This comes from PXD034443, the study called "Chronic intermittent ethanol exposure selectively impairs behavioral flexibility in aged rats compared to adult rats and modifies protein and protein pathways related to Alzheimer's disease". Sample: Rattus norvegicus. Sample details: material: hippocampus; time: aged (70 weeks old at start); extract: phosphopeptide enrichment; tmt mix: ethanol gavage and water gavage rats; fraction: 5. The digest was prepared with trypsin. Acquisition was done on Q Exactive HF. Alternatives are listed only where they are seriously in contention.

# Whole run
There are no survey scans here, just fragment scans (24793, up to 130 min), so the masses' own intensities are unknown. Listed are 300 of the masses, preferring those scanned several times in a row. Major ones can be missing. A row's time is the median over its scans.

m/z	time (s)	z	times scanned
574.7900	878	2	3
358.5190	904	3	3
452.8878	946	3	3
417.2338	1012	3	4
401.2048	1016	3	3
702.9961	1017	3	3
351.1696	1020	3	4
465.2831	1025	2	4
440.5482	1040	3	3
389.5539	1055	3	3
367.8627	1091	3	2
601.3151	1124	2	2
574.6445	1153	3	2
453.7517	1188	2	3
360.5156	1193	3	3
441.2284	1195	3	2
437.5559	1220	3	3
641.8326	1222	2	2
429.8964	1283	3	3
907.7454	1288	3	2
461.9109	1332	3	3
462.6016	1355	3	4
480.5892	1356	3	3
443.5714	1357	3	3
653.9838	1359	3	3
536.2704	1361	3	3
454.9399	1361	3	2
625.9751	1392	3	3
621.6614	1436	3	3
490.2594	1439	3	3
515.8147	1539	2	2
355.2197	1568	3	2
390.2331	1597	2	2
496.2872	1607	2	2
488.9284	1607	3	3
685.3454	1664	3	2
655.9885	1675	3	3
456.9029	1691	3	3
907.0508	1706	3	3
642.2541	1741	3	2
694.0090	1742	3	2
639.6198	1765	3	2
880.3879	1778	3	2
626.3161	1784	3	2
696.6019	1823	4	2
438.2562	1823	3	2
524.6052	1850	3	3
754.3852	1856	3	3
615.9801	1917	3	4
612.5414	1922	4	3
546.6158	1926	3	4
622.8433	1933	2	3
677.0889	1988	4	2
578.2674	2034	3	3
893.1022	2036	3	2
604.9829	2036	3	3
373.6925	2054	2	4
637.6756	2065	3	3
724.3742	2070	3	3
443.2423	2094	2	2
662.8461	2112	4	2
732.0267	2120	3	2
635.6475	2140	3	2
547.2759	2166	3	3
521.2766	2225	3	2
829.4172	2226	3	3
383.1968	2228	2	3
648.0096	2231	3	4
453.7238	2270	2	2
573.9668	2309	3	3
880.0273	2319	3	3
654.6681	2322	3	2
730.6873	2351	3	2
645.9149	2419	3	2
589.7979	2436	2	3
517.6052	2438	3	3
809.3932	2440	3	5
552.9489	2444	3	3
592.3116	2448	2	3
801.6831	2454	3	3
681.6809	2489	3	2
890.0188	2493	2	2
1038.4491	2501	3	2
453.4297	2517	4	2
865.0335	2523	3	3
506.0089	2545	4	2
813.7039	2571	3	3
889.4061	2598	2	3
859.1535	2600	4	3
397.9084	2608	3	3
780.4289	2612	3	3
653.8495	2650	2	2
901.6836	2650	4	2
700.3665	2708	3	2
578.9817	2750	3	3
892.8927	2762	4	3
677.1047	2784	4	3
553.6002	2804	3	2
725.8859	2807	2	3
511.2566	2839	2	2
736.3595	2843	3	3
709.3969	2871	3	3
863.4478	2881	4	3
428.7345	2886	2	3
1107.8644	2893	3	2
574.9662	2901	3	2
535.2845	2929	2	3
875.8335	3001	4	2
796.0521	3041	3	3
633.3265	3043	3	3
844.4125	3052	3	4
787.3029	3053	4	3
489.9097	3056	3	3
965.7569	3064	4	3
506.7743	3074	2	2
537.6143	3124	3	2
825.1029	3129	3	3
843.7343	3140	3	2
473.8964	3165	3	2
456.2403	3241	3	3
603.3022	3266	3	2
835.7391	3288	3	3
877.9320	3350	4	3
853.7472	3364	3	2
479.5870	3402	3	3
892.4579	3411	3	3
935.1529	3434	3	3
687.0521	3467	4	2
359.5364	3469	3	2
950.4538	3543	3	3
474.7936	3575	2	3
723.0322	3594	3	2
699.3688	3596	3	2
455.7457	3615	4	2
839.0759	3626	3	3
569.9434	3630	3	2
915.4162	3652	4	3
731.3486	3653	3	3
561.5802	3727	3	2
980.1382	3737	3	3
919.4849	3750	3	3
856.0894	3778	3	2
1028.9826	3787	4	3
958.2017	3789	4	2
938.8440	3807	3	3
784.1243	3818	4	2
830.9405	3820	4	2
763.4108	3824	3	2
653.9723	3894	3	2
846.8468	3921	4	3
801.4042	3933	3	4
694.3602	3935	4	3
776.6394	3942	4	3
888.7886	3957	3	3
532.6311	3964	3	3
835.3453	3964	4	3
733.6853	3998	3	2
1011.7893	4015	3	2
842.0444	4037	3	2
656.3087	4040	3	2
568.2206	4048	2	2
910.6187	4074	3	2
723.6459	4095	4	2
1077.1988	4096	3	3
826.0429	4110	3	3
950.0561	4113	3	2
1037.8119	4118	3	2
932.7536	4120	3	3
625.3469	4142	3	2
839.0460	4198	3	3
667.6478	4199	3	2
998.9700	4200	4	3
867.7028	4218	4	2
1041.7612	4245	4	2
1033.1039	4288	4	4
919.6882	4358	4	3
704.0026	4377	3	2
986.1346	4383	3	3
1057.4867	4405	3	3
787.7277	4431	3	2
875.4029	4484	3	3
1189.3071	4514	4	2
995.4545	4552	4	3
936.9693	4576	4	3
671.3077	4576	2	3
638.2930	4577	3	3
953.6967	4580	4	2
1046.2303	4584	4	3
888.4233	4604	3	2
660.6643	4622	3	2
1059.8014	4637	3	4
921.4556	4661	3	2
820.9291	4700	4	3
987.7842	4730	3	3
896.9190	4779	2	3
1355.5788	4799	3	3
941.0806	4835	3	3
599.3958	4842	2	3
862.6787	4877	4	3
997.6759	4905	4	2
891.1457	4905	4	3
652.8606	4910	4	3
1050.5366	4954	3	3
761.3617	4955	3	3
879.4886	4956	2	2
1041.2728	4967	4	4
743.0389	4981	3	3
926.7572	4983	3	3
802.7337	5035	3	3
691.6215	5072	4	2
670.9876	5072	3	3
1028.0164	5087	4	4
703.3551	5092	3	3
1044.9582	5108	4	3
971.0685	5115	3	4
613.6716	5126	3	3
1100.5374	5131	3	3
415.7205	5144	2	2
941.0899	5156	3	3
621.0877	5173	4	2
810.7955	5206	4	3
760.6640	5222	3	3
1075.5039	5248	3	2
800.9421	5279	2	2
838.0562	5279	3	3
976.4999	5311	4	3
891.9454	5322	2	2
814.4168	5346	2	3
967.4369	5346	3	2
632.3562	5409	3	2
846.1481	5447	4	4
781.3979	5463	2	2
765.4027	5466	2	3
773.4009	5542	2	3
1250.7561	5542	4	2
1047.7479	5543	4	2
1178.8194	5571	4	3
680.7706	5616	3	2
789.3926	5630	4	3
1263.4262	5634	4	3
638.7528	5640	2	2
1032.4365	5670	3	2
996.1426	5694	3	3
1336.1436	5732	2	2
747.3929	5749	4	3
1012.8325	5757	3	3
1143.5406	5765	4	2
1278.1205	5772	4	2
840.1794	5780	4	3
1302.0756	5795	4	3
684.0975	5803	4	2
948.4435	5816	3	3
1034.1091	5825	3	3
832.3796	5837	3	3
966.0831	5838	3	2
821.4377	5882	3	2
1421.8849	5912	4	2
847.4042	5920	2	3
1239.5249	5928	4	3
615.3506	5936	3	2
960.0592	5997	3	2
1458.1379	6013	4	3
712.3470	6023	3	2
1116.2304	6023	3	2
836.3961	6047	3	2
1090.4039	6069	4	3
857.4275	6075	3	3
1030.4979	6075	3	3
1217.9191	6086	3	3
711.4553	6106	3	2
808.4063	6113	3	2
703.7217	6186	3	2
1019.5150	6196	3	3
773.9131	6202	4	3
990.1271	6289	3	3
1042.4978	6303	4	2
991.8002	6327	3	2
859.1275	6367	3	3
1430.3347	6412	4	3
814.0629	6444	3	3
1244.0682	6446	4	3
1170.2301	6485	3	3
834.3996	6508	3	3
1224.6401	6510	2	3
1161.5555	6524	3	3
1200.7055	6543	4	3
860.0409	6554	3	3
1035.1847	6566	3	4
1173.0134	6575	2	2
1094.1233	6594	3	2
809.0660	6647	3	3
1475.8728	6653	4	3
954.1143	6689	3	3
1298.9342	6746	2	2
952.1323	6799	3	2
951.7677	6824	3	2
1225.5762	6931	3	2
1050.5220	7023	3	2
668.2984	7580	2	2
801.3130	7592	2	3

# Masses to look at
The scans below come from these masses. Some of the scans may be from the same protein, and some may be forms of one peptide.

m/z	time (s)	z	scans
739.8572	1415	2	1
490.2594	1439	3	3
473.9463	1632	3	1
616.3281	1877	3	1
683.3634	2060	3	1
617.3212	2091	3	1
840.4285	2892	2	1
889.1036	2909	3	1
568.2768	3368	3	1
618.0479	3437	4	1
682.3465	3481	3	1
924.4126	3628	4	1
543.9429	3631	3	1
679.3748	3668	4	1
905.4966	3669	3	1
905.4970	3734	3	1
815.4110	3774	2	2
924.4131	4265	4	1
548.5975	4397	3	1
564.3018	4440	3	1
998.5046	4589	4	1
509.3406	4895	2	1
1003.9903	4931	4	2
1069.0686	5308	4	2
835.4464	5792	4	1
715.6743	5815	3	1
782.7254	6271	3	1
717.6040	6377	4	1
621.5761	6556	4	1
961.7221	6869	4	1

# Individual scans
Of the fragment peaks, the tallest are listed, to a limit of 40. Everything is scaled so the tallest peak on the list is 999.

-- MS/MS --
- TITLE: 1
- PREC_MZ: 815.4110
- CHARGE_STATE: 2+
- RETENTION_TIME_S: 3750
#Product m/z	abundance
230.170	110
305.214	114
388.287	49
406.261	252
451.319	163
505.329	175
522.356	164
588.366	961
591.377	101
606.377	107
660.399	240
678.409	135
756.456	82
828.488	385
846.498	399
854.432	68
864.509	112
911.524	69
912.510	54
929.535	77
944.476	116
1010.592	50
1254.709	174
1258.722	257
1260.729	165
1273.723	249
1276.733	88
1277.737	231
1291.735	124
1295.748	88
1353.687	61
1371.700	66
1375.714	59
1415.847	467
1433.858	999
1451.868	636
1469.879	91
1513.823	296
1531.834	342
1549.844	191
Hits:
#1 (+304.21)-TVT(+79.97)PASS(+79.97)AK(+304.21): 0.90
#2 (+304.21)-TVT(+79.97)PAS(+79.97)SAK(+304.21): 0.10
Same sequence; the site is what is uncertain.
Assignments (top candidate): whole tag (305.214), b1 (406.261), y1 (451.319), b2 (505.329), y2 (522.356), b3-98 (588.366), y3-98 (591.377), y4-98 (678.409), b5-98 (756.456), y6-98 (846.498), b5 (854.432), y6 (944.476)

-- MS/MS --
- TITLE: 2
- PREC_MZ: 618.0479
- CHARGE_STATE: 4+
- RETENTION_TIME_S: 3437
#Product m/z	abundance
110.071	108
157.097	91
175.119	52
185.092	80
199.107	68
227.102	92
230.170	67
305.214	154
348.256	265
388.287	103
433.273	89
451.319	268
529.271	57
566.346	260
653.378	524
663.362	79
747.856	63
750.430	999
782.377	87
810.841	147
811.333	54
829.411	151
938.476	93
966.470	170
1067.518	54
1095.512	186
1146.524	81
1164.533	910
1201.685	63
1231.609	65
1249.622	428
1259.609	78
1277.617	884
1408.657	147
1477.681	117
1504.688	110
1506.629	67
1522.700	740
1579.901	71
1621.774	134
Hits:
#1 (+304.21)-QHSGDHES(+79.97)LMNVPSDK(+304.21): 0.99
Assignments: imm H (110.071), internal PS-28 (157.097), internal PS (185.092), whole tag (305.214), b1 (433.273), y1 (451.319), y2 (566.346), y3 (653.378), y4 (750.430), b11^2 (810.841), b5 (829.411), a6 (938.476), b6 (966.470), a7 (1067.518), b7 (1095.512), b8-98 (1164.533), b9-98 (1277.617), b10-98 (1408.657), b10 (1506.629), b11-98 (1522.700), b12-98 (1621.774)

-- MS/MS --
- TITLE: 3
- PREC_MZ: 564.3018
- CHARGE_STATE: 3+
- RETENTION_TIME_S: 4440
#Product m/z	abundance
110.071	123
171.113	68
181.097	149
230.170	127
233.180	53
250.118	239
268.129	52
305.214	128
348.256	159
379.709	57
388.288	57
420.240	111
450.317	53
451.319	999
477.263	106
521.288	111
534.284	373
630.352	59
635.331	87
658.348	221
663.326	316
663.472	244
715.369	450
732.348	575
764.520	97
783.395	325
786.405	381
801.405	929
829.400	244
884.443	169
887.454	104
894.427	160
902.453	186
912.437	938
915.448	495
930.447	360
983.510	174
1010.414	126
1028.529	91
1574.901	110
Hits:
#1 (+304.21)-DGGES(+79.97)PTVLK(+304.21): 0.99
Assignments: whole tag (305.214), b1 (420.240), y1 (451.319), b2 (477.263), b3 (534.284), a4 (635.331), b4 (663.326), y3 (663.472), b5-98 (732.348), y4 (764.520), b6-98 (829.400), b7-98 (930.447), b7-18 (1010.414)

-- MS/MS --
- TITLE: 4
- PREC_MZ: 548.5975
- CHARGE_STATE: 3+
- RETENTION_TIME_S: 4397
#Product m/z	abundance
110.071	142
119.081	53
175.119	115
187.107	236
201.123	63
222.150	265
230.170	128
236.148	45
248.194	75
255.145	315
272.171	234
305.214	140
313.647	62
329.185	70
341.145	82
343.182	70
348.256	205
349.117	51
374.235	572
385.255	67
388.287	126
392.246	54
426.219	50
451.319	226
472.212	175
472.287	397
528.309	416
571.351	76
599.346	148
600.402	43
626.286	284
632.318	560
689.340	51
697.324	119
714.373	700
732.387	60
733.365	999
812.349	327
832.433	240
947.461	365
Hits:
#1 (+304.21)-S(+79.97)PGADVTC(+57.02)SLPR: 0.99
Assignments: y1 (175.119), internal VT (201.123), y2-17 (255.145), y2 (272.171), whole tag (305.214), internal PGAD (341.145), internal TC(+57.02)S (349.117), y3 (385.255), b1 (472.212), y4 (472.287), b3-98 (528.309), b4-98 (599.346), b3 (626.286), y5 (632.318), b4 (697.324), b5-98 (714.373), y6 (733.365), b5 (812.349), y7 (832.433), y8 (947.461)

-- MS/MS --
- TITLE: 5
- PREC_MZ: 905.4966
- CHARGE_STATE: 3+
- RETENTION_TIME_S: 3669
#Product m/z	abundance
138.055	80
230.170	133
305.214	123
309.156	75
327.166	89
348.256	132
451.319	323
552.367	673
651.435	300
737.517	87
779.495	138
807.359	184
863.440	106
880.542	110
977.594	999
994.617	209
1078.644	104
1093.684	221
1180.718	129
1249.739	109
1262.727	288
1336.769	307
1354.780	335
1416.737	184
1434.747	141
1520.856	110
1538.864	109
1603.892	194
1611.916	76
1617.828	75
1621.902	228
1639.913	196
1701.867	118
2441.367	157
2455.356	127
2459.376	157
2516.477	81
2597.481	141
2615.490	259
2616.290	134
Hits:
#1 (+304.21)-K(+304.21)TSSVSSS(+79.97)PSTPTQVTK(+304.21): 0.40
#2 (+304.21)-K(+304.21)TSSVS(+79.97)SSPSTPTQVTK(+304.21): 0.20
#3 (+304.21)-K(+304.21)TSS(+79.97)VSSSPSTPTQVTK(+304.21): 0.15
#4 (+304.21)-K(+304.21)TS(+79.97)SVSSSPSTPTQVTK(+304.21): 0.15
Same sequence; the site is what is uncertain.
Assignments (top candidate): whole tag (305.214), internal PTQ-18 (309.156), internal PTQ (327.166), y1 (451.319), y2 (552.367), y3 (651.435), b1 (737.517), y4 (779.495), y5 (880.542), y6 (977.594), b4-18 (994.617), y7 (1078.644), b5-18 (1093.684), b6-18 (1180.718), y9 (1262.727), b8-98 (1354.780), b8-18 (1434.747), b10-98 (1538.864), b11-98 (1639.913)

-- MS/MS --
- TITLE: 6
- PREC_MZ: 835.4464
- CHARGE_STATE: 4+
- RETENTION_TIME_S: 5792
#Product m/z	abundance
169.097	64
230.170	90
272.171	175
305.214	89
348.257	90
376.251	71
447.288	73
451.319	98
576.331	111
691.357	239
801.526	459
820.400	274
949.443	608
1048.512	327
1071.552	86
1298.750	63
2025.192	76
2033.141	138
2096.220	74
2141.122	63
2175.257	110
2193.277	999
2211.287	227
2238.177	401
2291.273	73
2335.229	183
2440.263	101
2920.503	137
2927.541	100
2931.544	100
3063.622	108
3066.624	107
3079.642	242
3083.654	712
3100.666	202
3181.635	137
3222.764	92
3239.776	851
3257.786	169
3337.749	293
Hits:
#1 (+304.21)-AAEDEEVPAFFK(+304.21)NLGSGS(+79.97)PK(+304.21)PR: 0.80
#2 (+304.21)-AAEDEEVPAFFK(+304.21)NLGS(+79.97)GSPK(+304.21)PR: 0.15
Same sequence; the site is what is uncertain.
Assignments (top candidate): internal PA (169.097), y2 (272.171), whole tag (305.214), a1 (348.257), b1 (376.251), b2 (447.288), b3 (576.331), b4 (691.357), y4 (801.526), b5 (820.400), b6 (949.443), b7 (1048.512), y10-98 (1298.750), y13-98 (2025.192), y14-98 (2096.220), y15-98 (2193.277), b18-98 (2440.263)

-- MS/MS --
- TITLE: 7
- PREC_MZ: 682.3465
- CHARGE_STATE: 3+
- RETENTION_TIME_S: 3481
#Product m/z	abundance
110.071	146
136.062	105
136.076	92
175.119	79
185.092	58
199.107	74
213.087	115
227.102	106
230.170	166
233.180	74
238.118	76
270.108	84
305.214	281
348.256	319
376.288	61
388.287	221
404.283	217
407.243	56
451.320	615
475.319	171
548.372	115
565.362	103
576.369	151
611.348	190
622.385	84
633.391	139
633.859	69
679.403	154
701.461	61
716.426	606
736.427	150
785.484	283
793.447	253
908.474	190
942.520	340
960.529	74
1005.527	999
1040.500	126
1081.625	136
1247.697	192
Hits:
#1 (+304.21)-VATGT(+79.97)PEPN(+0.98)GGGGNK(+304.21): 0.90
Assignments: internal PN(+0.98)-28 (185.092), internal PE-28 (199.107), internal PN(+0.98) (213.087), internal PE (227.102), internal PN(+0.98)G (270.108), whole tag (305.214), a1 (376.288), b1 (404.283), y1 (451.320), b2 (475.319), a3 (548.372), y2 (565.362), b3 (576.369), y3 (622.385), b4 (633.391), y4 (679.403), b5-98 (716.426), y5 (736.427), y6 (793.447), y7 (908.474), b7-98 (942.520), y8 (1005.527), b7 (1040.500)

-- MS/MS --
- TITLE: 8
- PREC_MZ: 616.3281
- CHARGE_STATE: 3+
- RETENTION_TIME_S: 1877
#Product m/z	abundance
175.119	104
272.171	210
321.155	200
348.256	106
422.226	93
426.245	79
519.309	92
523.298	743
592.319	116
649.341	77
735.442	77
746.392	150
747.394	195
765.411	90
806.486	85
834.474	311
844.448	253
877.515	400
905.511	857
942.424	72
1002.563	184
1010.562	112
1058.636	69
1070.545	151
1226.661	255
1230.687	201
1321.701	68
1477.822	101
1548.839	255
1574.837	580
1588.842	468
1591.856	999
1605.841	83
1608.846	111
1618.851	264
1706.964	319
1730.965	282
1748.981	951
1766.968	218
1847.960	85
Hits:
#1 (+304.21)-VDGDREK(+304.21)S(+79.97)PR: 0.70
Assignments: y1 (175.119), y2 (272.171), b2 (519.309), y6-98 (1058.636), y8-98 (1230.687), b8-98 (1477.822)

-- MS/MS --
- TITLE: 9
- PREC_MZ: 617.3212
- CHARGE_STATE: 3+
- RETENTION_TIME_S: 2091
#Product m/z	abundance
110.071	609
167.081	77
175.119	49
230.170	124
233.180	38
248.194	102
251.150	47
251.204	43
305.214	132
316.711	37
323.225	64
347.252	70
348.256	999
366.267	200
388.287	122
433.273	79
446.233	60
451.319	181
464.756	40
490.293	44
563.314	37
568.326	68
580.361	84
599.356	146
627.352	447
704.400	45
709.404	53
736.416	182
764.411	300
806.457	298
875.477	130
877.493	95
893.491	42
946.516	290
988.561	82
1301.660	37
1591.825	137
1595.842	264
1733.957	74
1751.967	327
Hits:
#1 (+304.21)-QGHHLS(+79.97)PEEK(+304.21): 0.99
Assignments: imm H (110.071), internal HL (251.150), whole tag (305.214), b1 (433.273), y1 (451.319), b2 (490.293), y7-98^2 (563.314), y2 (580.361), a3 (599.356), b3 (627.352), y3 (709.404), a4 (736.416), b4 (764.411), y4 (806.457), y5-98 (875.477), b5 (877.493), b6-98 (946.516), y6-98 (988.561), b9-98 (1301.660)

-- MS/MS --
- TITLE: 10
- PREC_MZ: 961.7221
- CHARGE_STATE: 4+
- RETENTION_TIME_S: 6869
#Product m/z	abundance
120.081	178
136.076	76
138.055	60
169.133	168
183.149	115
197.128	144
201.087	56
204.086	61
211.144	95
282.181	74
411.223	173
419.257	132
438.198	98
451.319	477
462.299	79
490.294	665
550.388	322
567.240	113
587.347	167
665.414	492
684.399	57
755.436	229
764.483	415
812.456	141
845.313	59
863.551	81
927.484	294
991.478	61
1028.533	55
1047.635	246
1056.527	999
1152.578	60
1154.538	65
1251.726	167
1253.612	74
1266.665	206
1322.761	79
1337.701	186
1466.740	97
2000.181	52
Hits:
#1 (+304.21)-NAPPAGDEPLAETES(+79.97)ESEAELAGFSPVVDVK(+304.21): 0.45
#2 (+304.21)-NAPPAGDEPLAETESES(+79.97)EAELAGFSPVVDVK(+304.21): 0.35
#3 (+304.21)-NAPPAGDEPLAET(+79.97)ESESEAELAGFSPVVDVK(+304.21): 0.15
Same sequence; the site is what is uncertain.
Assignments (top candidate): imm F (120.081), internal PV-28 (169.133), internal PL-28 (183.149), internal PV (197.128), internal AE (201.087), internal PL (211.144), internal PLA (282.181), internal EPLA (411.223), b1 (419.257), internal PPAGD (438.198), y1 (451.319), a2 (462.299), b2 (490.294), y2 (550.388), internal PPAGDE (567.240), b3 (587.347), y3 (665.414), b4 (684.399), b5 (755.436), y4 (764.483), b6 (812.456), y5 (863.551), b7 (927.484), a8 (1028.533), y7 (1047.635), b8 (1056.527), y9 (1251.726), b10 (1266.665), y10 (1322.761), b11 (1337.701), b12 (1466.740)

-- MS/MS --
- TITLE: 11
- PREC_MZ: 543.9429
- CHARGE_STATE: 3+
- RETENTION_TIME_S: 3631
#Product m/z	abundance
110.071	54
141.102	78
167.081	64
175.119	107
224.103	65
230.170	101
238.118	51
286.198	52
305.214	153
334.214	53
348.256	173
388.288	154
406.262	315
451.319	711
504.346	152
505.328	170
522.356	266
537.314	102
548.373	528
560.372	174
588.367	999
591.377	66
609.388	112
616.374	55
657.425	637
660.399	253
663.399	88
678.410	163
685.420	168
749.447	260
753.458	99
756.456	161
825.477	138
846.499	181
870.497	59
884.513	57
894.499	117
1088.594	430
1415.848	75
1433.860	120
Same neutral mass as scan 1, in a different charge state, but 2 min earlier. A modification may sit on another residue here, which would move the fragments between the two sites. Shared peaks include scan 1's b1, b2, y1 and y2.
Hits:
#1 (+304.21)-TVT(+79.97)PAS(+79.97)SAK(+304.21): 0.85
#2 (+304.21)-TVT(+79.97)PASS(+79.97)AK(+304.21): 0.15
Same sequence; the site is what is uncertain.
Assignments (top candidate): whole tag (305.214), b1 (406.262), y1 (451.319), y2-18 (504.346), b2 (505.328), y2 (522.356), b3-98 (588.367), y3-18 (591.377), y3 (609.388), y4-98 (678.410), b4-98 (685.420), y5-98 (749.447), b5-98 (756.456), y6-98 (846.499)

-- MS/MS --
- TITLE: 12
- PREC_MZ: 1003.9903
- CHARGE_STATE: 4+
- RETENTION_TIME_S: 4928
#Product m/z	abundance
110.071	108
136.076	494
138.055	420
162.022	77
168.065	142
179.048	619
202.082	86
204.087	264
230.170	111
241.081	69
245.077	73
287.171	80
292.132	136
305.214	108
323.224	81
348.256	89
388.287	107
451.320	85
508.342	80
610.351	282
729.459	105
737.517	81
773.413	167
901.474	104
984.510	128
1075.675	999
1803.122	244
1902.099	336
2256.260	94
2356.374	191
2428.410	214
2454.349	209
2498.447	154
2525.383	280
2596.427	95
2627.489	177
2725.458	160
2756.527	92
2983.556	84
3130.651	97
Hits:
#1 (+304.21)-K(+304.21)S(+79.97)PATPQAK(+304.21)PEGAAGAAAEEEEDEYSGGLC(+57.02): 0.50
#2 (+304.21)-K(+304.21)SPAT(+79.97)PQAK(+304.21)PEGAAGAAAEEEEDEYSGGLC(+57.02): 0.40
Same sequence; the site is what is uncertain.
Assignments (top candidate): imm Y (136.076), y1 (179.048), internal SGG (202.082), internal ED (245.077), y2 (292.132), whole tag (305.214), internal PQAK(+304.21) (729.459), b1 (737.517), b5-98 (1075.675), b9 (1902.099), b13 (2256.260), b17-98 (2428.410), b23-98 (3130.651)

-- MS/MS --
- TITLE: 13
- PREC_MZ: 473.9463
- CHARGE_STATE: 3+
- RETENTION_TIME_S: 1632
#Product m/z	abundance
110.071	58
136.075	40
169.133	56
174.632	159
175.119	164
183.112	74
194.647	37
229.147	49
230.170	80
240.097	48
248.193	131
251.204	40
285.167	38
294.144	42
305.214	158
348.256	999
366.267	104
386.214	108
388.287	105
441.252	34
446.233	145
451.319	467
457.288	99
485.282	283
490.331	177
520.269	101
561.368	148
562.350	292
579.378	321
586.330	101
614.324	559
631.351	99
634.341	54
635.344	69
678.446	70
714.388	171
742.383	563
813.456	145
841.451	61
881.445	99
Hits:
#1 RQTVEQVQK(+304.21): 0.99
Assignments: b2 (285.167), whole tag (305.214), b3 (386.214), y1 (451.319), a4 (457.288), b4 (485.282), y2-18 (561.368), y2-17 (562.350), y2 (579.378), a5 (586.330), b5 (614.324), y3 (678.446), a6 (714.388), b6 (742.383), a7 (813.456), b7 (841.451)

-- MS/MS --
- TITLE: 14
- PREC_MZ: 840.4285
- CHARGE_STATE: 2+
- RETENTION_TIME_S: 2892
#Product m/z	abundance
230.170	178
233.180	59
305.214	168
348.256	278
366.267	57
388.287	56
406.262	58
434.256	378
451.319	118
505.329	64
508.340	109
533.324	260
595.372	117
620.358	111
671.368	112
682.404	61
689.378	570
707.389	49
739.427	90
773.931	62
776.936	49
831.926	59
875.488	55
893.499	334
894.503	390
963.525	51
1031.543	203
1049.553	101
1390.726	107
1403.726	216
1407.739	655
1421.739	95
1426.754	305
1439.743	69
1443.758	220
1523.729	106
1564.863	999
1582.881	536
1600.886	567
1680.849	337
Hits:
#1 (+304.21)-EVSS(+79.97)PGGSSGK(+304.21): 0.98
Assignments: whole tag (305.214), a1 (406.262), b1 (434.256), y1 (451.319), a2 (505.329), y2 (508.340), b2 (533.324), y3 (595.372), b3 (620.358), y4 (682.404), b4-98 (689.378), y5 (739.427), y7-18 (875.488), y7 (893.499), y9-98 (1049.553)

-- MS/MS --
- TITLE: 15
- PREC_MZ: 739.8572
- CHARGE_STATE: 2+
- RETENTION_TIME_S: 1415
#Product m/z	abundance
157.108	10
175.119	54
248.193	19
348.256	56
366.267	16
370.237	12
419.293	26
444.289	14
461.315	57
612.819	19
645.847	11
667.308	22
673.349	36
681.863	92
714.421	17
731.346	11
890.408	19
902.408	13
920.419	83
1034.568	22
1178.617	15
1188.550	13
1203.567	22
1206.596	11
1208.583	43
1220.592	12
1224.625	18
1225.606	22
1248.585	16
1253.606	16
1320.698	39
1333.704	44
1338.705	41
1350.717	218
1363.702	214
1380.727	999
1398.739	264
Hits:
#1 (+304.21)-RPSS(+79.97)GNASYR: 0.45
#2 (+304.21)-RPS(+79.97)SGNASYR: 0.40
Same sequence; the site is what is uncertain.
Assignments (top candidate): y1-18 (157.108), y1 (175.119), b1 (461.315), y6 (667.308), b4-98 (714.421), precursor-17^2 (731.346), y9-98 (920.419), b9-98 (1206.596)

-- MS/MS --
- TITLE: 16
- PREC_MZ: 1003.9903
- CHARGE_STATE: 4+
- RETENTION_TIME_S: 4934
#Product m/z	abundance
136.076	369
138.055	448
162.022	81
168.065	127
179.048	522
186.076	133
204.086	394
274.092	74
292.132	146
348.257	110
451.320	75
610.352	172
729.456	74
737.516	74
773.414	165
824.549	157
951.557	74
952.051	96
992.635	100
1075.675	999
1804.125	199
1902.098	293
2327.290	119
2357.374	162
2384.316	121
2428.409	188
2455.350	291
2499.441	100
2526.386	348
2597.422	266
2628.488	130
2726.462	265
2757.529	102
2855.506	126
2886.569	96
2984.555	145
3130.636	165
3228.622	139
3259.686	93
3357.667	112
Hits:
#1 (+304.21)-K(+304.21)SPAT(+79.97)PQAK(+304.21)PEGAAGAAAEEEEDEYSGGLC(+57.02): 0.99
Assignments: imm Y (136.076), y1 (179.048), y2 (292.132), internal PQAK(+304.21) (729.456), b1 (737.516), b2 (824.549), b9^2 (951.557), b9^2 13C (952.051), b4 (992.635), b5-98 (1075.675), b9-98 (1804.125), b9 (1902.098), b14 (2327.290), b16-98 (2357.374), b15 (2384.316), b17-98 (2428.409), b16 (2455.350), b18-98 (2499.441), b17 (2526.386), b18 (2597.422), b19-98 (2628.488), b19 (2726.462), b20-98 (2757.529), b20 (2855.506), b21-98 (2886.569), b21 (2984.555), b23-98 (3130.636), b23 (3228.622), b24-98 (3259.686), b24 (3357.667)

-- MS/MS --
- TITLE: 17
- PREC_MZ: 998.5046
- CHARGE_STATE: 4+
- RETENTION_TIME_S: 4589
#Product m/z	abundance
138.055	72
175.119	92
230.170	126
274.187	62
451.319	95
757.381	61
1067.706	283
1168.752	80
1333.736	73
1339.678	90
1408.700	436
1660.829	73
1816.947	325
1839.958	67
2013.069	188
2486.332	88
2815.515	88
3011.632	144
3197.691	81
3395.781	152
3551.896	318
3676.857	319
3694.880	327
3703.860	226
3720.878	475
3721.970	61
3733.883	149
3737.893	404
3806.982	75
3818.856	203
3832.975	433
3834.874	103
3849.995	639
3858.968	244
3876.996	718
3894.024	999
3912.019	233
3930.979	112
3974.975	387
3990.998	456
Hits:
#1 (+304.21)-ESTEVFARDS(+79.97)PITVSDSSESNEATPSK(+304.21)K(+304.21): 0.30
#2 (+304.21)-ES(+79.97)TEVFARDSPITVSDSSESNEATPSK(+304.21)K(+304.21): 0.10
#3 (+304.21)-EST(+79.97)EVFARDSPITVSDSSESNEATPSK(+304.21)K(+304.21): 0.05
Same sequence; the site is what is uncertain.
Assignments (top candidate): y1 (451.319), y4 (1067.706), y5 (1168.752), b9 (1339.678), b10-98 (1408.700), precursor (3990.998)

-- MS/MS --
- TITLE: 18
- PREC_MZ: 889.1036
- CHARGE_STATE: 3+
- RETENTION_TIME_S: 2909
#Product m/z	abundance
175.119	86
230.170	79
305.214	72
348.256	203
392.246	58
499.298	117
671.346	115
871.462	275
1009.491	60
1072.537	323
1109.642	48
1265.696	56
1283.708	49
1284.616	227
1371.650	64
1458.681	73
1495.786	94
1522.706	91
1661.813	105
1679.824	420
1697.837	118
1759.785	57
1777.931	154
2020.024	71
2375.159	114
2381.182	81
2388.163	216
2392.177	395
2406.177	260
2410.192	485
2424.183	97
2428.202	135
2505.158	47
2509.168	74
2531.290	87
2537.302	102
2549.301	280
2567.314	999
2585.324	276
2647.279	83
Hits:
#1 (+304.21)-SSS(+79.97)K(+304.21)ESSPN(+0.98)SNPSTSPGGIR: 0.90
Assignments: y1 (175.119), whole tag (305.214), b1 (392.246), y5 (499.298), y9 (871.462), y11 (1072.537), b5-98 (1109.642), b7-98 (1283.708), y13 (1284.616), y14 (1371.650), y15 (1458.681), b9-98 (1495.786), y17 (2020.024)

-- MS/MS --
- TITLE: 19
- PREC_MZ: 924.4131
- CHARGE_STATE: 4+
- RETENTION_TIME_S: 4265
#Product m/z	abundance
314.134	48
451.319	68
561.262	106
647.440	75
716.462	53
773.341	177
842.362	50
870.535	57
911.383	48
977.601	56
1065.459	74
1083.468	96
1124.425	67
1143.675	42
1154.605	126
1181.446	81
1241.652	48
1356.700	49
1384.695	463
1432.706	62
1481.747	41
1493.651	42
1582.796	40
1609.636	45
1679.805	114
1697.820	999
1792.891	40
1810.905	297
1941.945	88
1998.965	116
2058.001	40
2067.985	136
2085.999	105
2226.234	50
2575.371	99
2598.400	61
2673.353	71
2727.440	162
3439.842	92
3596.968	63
Hits:
#1 (+304.21)-LRPC(+57.02)AHDTEPTDLMGSPTTEGPSS(+79.97)PDGEEAR: 0.85
Assignments: internal PTD (314.134), y5 (561.262), y7 (773.341), y8-98 (842.362), y11-98 (1083.468), y10 (1124.425), b7 (1154.605), y11 (1181.446), a9 (1356.700), b9 (1384.695), b10 (1481.747), b11 (1582.796), y15 (1609.636), b12-18 (1679.805), b12 (1697.820), b13-18 (1792.891), b13 (1810.905), b14 (1941.945), b15 (1998.965), a16 (2058.001), b16-18 (2067.985), b16 (2085.999)

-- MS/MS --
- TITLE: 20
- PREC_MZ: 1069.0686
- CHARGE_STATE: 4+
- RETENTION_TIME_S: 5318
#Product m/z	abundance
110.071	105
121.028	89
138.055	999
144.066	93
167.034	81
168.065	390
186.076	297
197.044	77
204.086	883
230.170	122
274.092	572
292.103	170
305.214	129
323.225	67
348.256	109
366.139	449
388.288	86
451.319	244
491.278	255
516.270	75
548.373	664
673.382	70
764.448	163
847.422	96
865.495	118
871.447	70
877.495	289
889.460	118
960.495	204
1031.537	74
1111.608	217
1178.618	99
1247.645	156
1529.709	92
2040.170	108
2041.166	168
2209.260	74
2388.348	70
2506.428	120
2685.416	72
Hits: no peptide assigned

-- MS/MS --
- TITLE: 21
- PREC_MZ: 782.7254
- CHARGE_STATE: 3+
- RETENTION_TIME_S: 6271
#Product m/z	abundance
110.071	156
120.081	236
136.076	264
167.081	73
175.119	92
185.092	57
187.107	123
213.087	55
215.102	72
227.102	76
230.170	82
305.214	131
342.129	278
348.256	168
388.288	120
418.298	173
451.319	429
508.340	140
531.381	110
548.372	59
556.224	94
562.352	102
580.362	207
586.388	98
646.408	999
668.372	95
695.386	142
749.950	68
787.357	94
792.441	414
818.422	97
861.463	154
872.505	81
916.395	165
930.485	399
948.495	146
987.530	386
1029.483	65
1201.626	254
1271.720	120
Hits:
#1 (+304.21)-LLDPEDVDVSS(+79.97)PDEK(+304.21): 0.95
Assignments: internal DP-28 (185.092), internal VS (187.107), internal DP (213.087), internal DV (215.102), internal PE (227.102), whole tag (305.214), internal DPE (342.129), b1 (418.298), y1 (451.319), b2 (531.381), internal PEDVD (556.224), y2-18 (562.352), y2 (580.362), b3 (646.408), y3 (695.386), y4 (792.441), y5-98 (861.463), b5 (872.505), y6-98 (948.495), b6 (987.530), b8 (1201.626)

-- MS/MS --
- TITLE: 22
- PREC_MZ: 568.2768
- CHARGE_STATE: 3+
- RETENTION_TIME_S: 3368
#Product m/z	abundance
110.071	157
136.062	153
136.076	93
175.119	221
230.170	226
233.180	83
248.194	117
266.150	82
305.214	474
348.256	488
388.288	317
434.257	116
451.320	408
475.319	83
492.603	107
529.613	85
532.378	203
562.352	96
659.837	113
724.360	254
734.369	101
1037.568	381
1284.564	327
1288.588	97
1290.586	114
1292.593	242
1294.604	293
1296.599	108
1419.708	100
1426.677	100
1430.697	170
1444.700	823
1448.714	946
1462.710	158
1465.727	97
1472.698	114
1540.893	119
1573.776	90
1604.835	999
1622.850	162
Hits: no peptide assigned

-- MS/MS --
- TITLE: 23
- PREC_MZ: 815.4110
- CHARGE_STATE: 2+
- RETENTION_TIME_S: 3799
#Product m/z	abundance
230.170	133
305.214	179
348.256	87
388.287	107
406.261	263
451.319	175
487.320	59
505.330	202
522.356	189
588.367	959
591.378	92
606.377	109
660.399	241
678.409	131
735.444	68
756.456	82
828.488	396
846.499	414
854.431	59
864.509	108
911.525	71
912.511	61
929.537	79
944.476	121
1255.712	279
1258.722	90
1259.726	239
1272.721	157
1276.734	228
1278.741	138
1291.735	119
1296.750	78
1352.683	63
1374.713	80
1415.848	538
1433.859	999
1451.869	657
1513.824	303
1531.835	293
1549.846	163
Same precursor as scan 1. Recurring here: that scan's b1, b2, b5, y1, y2 and y6.
Hits:
#1 (+304.21)-TVT(+79.97)PASS(+79.97)AK(+304.21): 0.90
#2 (+304.21)-TVT(+79.97)PAS(+79.97)SAK(+304.21): 0.10
Same sequence; the site is what is uncertain.
Assignments (top candidate): whole tag (305.214), b1 (406.261), y1 (451.319), b2-18 (487.320), b2 (505.330), y2 (522.356), b3-98 (588.367), y3-98 (591.378), y4-98 (678.409), b5-98 (756.456), y6-98 (846.499), b5 (854.431), y6 (944.476)

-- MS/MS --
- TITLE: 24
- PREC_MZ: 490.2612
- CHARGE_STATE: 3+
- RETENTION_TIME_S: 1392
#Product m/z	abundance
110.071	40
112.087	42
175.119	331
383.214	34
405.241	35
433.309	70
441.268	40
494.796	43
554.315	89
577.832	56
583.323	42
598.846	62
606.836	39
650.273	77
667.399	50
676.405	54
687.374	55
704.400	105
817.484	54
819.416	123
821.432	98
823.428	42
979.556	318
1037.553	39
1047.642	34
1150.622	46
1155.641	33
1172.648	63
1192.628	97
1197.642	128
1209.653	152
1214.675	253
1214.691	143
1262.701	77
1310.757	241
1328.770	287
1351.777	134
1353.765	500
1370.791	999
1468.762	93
Hits:
#1 (+304.21)-RGGELPGS(+79.97)RR: 0.90
Assignments: imm R-17 (112.087), y1 (175.119), y5-98 (554.315), b9-98^2 (598.846), y6-98 (667.399), a4 (676.405), b4-17 (687.374), b4 (704.400), b5 (817.484), precursor (1468.762)

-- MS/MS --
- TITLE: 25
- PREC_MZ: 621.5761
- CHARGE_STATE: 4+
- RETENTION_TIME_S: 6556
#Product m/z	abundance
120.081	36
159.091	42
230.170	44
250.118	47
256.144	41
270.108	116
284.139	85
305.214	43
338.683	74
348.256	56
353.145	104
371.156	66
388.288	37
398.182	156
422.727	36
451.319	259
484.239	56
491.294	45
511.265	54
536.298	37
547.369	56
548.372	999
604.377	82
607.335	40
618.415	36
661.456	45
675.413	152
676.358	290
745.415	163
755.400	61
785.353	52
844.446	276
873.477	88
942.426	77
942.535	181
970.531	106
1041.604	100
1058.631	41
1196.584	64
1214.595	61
Hits:
#1 (+304.21)-SGSAS(+79.97)PAPGDTLPWNLPK(+304.21): 0.99
Assignments: imm W (159.091), internal PW-28 (256.144), internal PGD (270.108), internal PW (284.139), whole tag (305.214), internal PGDT (371.156), internal PWN (398.182), y1 (451.319), internal PGDTL (484.239), internal LPWN (511.265), b3 (536.298), y2 (548.372), b4 (607.335), y3 (661.456), b5-98 (676.358), b7-98 (844.446), b7 (942.426), y6-17 (1041.604), y6 (1058.631), b11-98 (1214.595)

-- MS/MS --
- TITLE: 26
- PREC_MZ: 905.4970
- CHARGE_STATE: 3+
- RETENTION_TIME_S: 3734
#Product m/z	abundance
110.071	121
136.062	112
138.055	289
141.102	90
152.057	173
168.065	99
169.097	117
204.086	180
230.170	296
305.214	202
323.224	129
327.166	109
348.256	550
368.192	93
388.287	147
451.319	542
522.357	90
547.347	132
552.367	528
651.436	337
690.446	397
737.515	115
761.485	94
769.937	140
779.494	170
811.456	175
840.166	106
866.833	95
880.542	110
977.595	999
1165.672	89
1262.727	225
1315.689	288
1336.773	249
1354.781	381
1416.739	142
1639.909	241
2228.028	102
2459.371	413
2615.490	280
Hits:
#1 (+304.21)-K(+304.21)TS(+79.97)SVSSSPSTPTQVTK(+304.21): 0.40
#2 (+304.21)-K(+304.21)TSS(+79.97)VSSSPSTPTQVTK(+304.21): 0.40
#3 (+304.21)-K(+304.21)T(+79.97)SSVSSSPSTPTQVTK(+304.21): 0.10
#4 (+304.21)-K(+304.21)TSSVSSS(+79.97)PSTPTQVTK(+304.21): 0.10
Same sequence; the site is what is uncertain.
Assignments (top candidate): whole tag (305.214), internal PTQ (327.166), y1 (451.319), b5-98^2 (547.347), y2 (552.367), y3 (651.436), b1 (737.515), y4-18 (761.485), b10-98^2 (769.937), y4 (779.494), y5 (880.542), y6 (977.595), y8 (1165.672), y9 (1262.727), b8-98 (1354.781), b11-98 (1639.909)

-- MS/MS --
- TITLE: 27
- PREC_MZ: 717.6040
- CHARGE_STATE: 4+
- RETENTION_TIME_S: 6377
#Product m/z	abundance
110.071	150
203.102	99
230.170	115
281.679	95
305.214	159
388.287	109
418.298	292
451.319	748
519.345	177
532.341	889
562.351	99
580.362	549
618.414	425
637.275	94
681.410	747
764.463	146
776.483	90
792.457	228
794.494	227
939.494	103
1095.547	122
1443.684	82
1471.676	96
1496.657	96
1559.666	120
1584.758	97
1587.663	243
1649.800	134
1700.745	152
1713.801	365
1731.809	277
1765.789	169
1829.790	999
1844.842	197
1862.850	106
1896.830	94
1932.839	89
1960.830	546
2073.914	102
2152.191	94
Hits:
#1 (+304.21)-INPYM(+15.99)SS(+79.97)PC(+57.02)HIEMILTEK(+304.21): 0.75
#2 (+304.21)-INPYM(+15.99)S(+79.97)SPC(+57.02)HIEMILTEK(+304.21): 0.20
Same sequence; the site is what is uncertain.
Assignments (top candidate): imm H (110.071), y2-18^2 (281.679), whole tag (305.214), b1 (418.298), y1 (451.319), b2 (532.341), y2-18 (562.351), y2 (580.362), internal PC(+57.02)HIE (637.275), y3 (681.410), a4 (764.463), y4-18 (776.483), b4 (792.457), y4 (794.494), b5 (939.494), b7-98 (1095.547), a10 (1559.666), b10 (1587.663), b11 (1700.745), b12-98 (1731.809), b12-64 (1765.789), b12 (1829.790), b13-98 (1862.850), b13-64 (1896.830), a13 (1932.839), b13 (1960.830), b14 (2073.914)

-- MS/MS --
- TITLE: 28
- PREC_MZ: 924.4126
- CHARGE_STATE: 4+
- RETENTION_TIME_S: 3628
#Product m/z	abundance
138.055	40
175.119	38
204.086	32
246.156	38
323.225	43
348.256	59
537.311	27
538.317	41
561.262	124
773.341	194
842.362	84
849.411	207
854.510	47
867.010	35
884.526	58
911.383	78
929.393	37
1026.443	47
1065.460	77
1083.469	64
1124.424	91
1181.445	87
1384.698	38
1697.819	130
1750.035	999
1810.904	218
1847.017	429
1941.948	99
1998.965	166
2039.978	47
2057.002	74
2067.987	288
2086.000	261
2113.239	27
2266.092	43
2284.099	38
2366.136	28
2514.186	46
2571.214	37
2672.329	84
Same precursor as scan 19, but 11 min earlier. Shared peaks include that scan's b13, b14, b15, b16, y5, y7, y10 and y11.
Hits:
#1 (+304.21)-LRPC(+57.02)AHDTEPTDLMGSPTTEGPSS(+79.97)PDGEEAR: 0.95
Assignments: y1 (175.119), y2 (246.156), y5 (561.262), y7 (773.341), y8-98 (842.362), b12^2 (849.411), y9-98 (929.393), y10-98 (1026.443), y11-98 (1083.469), y10 (1124.424), y11 (1181.445), b9 (1384.698), b12 (1697.819), b13 (1810.904), b14 (1941.948), b15 (1998.965), b16-18 (2067.987), b16 (2086.000), b18-18 (2266.092), b18 (2284.099), b20 (2514.186), b21 (2571.214)

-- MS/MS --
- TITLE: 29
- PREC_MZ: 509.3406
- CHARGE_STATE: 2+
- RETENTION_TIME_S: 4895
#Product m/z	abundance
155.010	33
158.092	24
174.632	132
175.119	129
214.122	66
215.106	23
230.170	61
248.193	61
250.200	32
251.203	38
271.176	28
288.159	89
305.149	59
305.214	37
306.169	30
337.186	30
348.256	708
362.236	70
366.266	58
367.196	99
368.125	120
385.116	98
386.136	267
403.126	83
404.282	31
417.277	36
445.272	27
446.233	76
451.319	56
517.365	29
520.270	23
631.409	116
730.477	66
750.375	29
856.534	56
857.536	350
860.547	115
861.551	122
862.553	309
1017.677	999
Hits: unassigned

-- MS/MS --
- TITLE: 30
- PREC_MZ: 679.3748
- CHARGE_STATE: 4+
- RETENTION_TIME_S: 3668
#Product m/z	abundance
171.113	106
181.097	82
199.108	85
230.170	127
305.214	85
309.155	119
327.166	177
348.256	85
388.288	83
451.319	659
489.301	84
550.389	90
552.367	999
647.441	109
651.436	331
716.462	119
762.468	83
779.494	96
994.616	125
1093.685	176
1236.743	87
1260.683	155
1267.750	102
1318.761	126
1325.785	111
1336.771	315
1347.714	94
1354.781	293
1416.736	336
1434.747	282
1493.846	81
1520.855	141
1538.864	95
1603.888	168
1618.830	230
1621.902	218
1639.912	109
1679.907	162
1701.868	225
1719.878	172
Hits:
#1 (+304.21)-K(+304.21)TSS(+79.97)VSSSPSTPTQVTK(+304.21): 0.35
#2 (+304.21)-K(+304.21)TS(+79.97)SVSSSPSTPTQVTK(+304.21): 0.30
#3 (+304.21)-K(+304.21)TSSVS(+79.97)SSPSTPTQVTK(+304.21): 0.15
#4 (+304.21)-K(+304.21)T(+79.97)SSVSSSPSTPTQVTK(+304.21): 0.10
Same sequence; the site is what is uncertain.
Assignments (top candidate): internal TP-28 (171.113), internal TP-18 (181.097), internal TP (199.108), whole tag (305.214), internal PTQ-18 (309.155), internal PTQ (327.166), y1 (451.319), y6^2 (489.301), y2 (552.367), y3 (651.436), y4-17 (762.468), y4 (779.494), b4-98 (994.616), b5-98 (1093.685), b6-18 (1260.683), b7-98 (1267.750), b7-18 (1347.714), b8-98 (1354.781), b8-18 (1434.747), b10-98 (1538.864), b10-18 (1618.830), b11-98 (1639.912), b11-18 (1719.878)

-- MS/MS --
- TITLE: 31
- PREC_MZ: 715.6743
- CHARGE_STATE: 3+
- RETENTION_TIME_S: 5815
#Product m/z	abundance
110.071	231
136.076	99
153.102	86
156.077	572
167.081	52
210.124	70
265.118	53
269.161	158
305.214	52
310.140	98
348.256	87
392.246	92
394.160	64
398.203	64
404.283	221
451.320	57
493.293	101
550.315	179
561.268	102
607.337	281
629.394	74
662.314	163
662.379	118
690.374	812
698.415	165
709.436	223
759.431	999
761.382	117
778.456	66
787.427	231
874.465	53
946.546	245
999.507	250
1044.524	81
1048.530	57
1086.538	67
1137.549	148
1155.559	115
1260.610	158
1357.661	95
Hits:
#1 (+304.21)-STGGT(+79.97)PPDSSLVTYELH: 0.99
Assignments: imm H (110.071), imm Y (136.076), y1 (156.077), internal TY (265.118), y2 (269.161), whole tag (305.214), internal PPD (310.140), b1 (392.246), internal TYE (394.160), y3 (398.203), b2 (493.293), b3 (550.315), y4 (561.268), b4 (607.337), y5 (662.314), b5-98 (690.374), y6 (761.382), b6-98 (787.427), y7 (874.465), b8-98 (999.507), y9 (1048.530), b9-98 (1086.538), y11 (1260.610), y12 (1357.661)

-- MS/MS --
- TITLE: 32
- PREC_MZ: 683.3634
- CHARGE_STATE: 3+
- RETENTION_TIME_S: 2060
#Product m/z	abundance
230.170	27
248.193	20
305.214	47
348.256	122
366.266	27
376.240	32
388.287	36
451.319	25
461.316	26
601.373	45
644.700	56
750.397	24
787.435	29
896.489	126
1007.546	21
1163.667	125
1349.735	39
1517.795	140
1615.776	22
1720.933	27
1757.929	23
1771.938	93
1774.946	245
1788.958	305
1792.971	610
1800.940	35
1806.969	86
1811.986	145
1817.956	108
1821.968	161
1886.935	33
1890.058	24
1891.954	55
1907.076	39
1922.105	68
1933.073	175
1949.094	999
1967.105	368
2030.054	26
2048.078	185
Hits:
#1 (+304.21)-RAS(+79.97)GEPSVESGRK(+304.21): 0.90
Assignments: whole tag (305.214), y4^2 (376.240), y1 (451.319), b1 (461.316), b3-98 (601.373), b12-98^2 (750.397), b5-98 (787.435), y8 (1163.667), y10 (1349.735), precursor (2048.078)

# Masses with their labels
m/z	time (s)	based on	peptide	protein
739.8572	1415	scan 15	(+304.21)-RPSS(+79.97)GNASYR (site uncertain)	Dst
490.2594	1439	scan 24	(+304.21)-RGGELPGS(+79.97)RR	Phf24
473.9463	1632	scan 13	RQTVEQVQK(+304.21)	Phf24
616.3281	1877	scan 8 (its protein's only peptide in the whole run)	(+304.21)-VDGDREK(+304.21)S(+79.97)PR (uncertain)	Rbbp6, if the peptide is right (rests on one peptide)
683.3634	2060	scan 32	(+304.21)-RAS(+79.97)GEPSVESGRK(+304.21)	Dpysl2
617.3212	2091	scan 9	(+304.21)-QGHHLS(+79.97)PEEK(+304.21)	Dst
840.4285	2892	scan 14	(+304.21)-EVSS(+79.97)PGGSSGK(+304.21)	Prkag2
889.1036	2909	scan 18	(+304.21)-SSS(+79.97)K(+304.21)ESSPN(+0.98)SNPSTSPGGIR	Prkag2
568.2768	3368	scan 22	unlabelled	-
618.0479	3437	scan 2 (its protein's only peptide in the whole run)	(+304.21)-QHSGDHES(+79.97)LMNVPSDK(+304.21)	Pag1 (rests on one peptide)
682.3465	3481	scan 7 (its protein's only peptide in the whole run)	(+304.21)-VATGT(+79.97)PEPN(+0.98)GGGGNK(+304.21)	Slc22a17 (rests on one peptide)
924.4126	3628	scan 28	(+304.21)-LRPC(+57.02)AHDTEPTDLMGSPTTEGPSS(+79.97)PDGEEAR	Agap1
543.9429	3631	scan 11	(+304.21)-TVT(+79.97)PAS(+79.97)SAK(+304.21) (site uncertain)	Dpysl2
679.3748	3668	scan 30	(+304.21)-K(+304.21)TSS(+79.97)VSSSPSTPTQVTK(+304.21) (site uncertain)	Prkag2
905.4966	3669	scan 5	(+304.21)-K(+304.21)TSSVSSS(+79.97)PSTPTQVTK(+304.21) (site uncertain)	Prkag2
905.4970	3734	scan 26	(+304.21)-K(+304.21)TS(+79.97)SVSSSPSTPTQVTK(+304.21) (site uncertain)	Prkag2
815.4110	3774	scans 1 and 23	(+304.21)-TVT(+79.97)PASS(+79.97)AK(+304.21) (site uncertain)	Dpysl2
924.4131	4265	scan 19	(+304.21)-LRPC(+57.02)AHDTEPTDLMGSPTTEGPSS(+79.97)PDGEEAR	Agap1
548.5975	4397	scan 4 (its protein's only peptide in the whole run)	(+304.21)-S(+79.97)PGADVTC(+57.02)SLPR	Atg2b (rests on one peptide)
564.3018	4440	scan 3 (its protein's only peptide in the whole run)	(+304.21)-DGGES(+79.97)PTVLK(+304.21)	Slc22a5 (rests on one peptide)
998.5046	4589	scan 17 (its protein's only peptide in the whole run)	(+304.21)-ESTEVFARDS(+79.97)PITVSDSSESNEATPSK(+304.21)K(+304.21) (only a guess)	Nwd2, if the peptide is right (rests on one peptide)
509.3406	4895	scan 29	unlabelled	-
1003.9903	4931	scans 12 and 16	(+304.21)-K(+304.21)SPAT(+79.97)PQAK(+304.21)PEGAAGAAAEEEEDEYSGGLC(+57.02)	Napg
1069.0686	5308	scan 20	unlabelled	-
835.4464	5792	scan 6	(+304.21)-AAEDEEVPAFFK(+304.21)NLGSGS(+79.97)PK(+304.21)PR (site uncertain)	Dpysl2
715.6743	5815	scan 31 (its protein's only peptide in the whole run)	(+304.21)-STGGT(+79.97)PPDSSLVTYELH	Dctn2 (rests on one peptide)
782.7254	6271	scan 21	(+304.21)-LLDPEDVDVSS(+79.97)PDEK(+304.21)	Dst
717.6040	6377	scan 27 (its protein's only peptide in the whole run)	(+304.21)-INPYM(+15.99)SS(+79.97)PC(+57.02)HIEMILTEK(+304.21) (site uncertain)	Rpl17 (rests on one peptide)
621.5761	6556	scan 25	(+304.21)-SGSAS(+79.97)PAPGDTLPWNLPK(+304.21)	Dst
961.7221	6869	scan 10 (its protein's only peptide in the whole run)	(+304.21)-NAPPAGDEPLAETES(+79.97)ESEAELAGFSPVVDVK(+304.21) (site uncertain)	Retreg2 (rests on one peptide)

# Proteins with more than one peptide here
- Scans 1, 6, 11, 23 and 32: 3 peptides of Dihydropyrimidinase-related protein 2 (Dpysl2, A0A8I6ANE0). These scans cover residues 10-31, 84-96 and 613-621 of its 673 residues.
- Scans 5, 14, 18, 26 and 30: 3 peptides of Protein kinase AMP-activated non-catalytic subunit gamma 2 (Prkag2, A0A140UHX4). These scans cover residues 13-23, 129-148 and 155-171 of its 567 residues.
- Scans 9, 15, 21 and 25: 4 peptides of Dystonin (Dst, A0A8I5ZQD4). These scans cover residues 138-147, 166-183, 405-419 and 3969-3978 of its 7701 residues.
- Scans 13 and 24: 2 peptides of PHD finger protein 24 (Phf24, A0A8I6GMB9). These scans cover residues 8-16 and 36-45 of its 400 residues.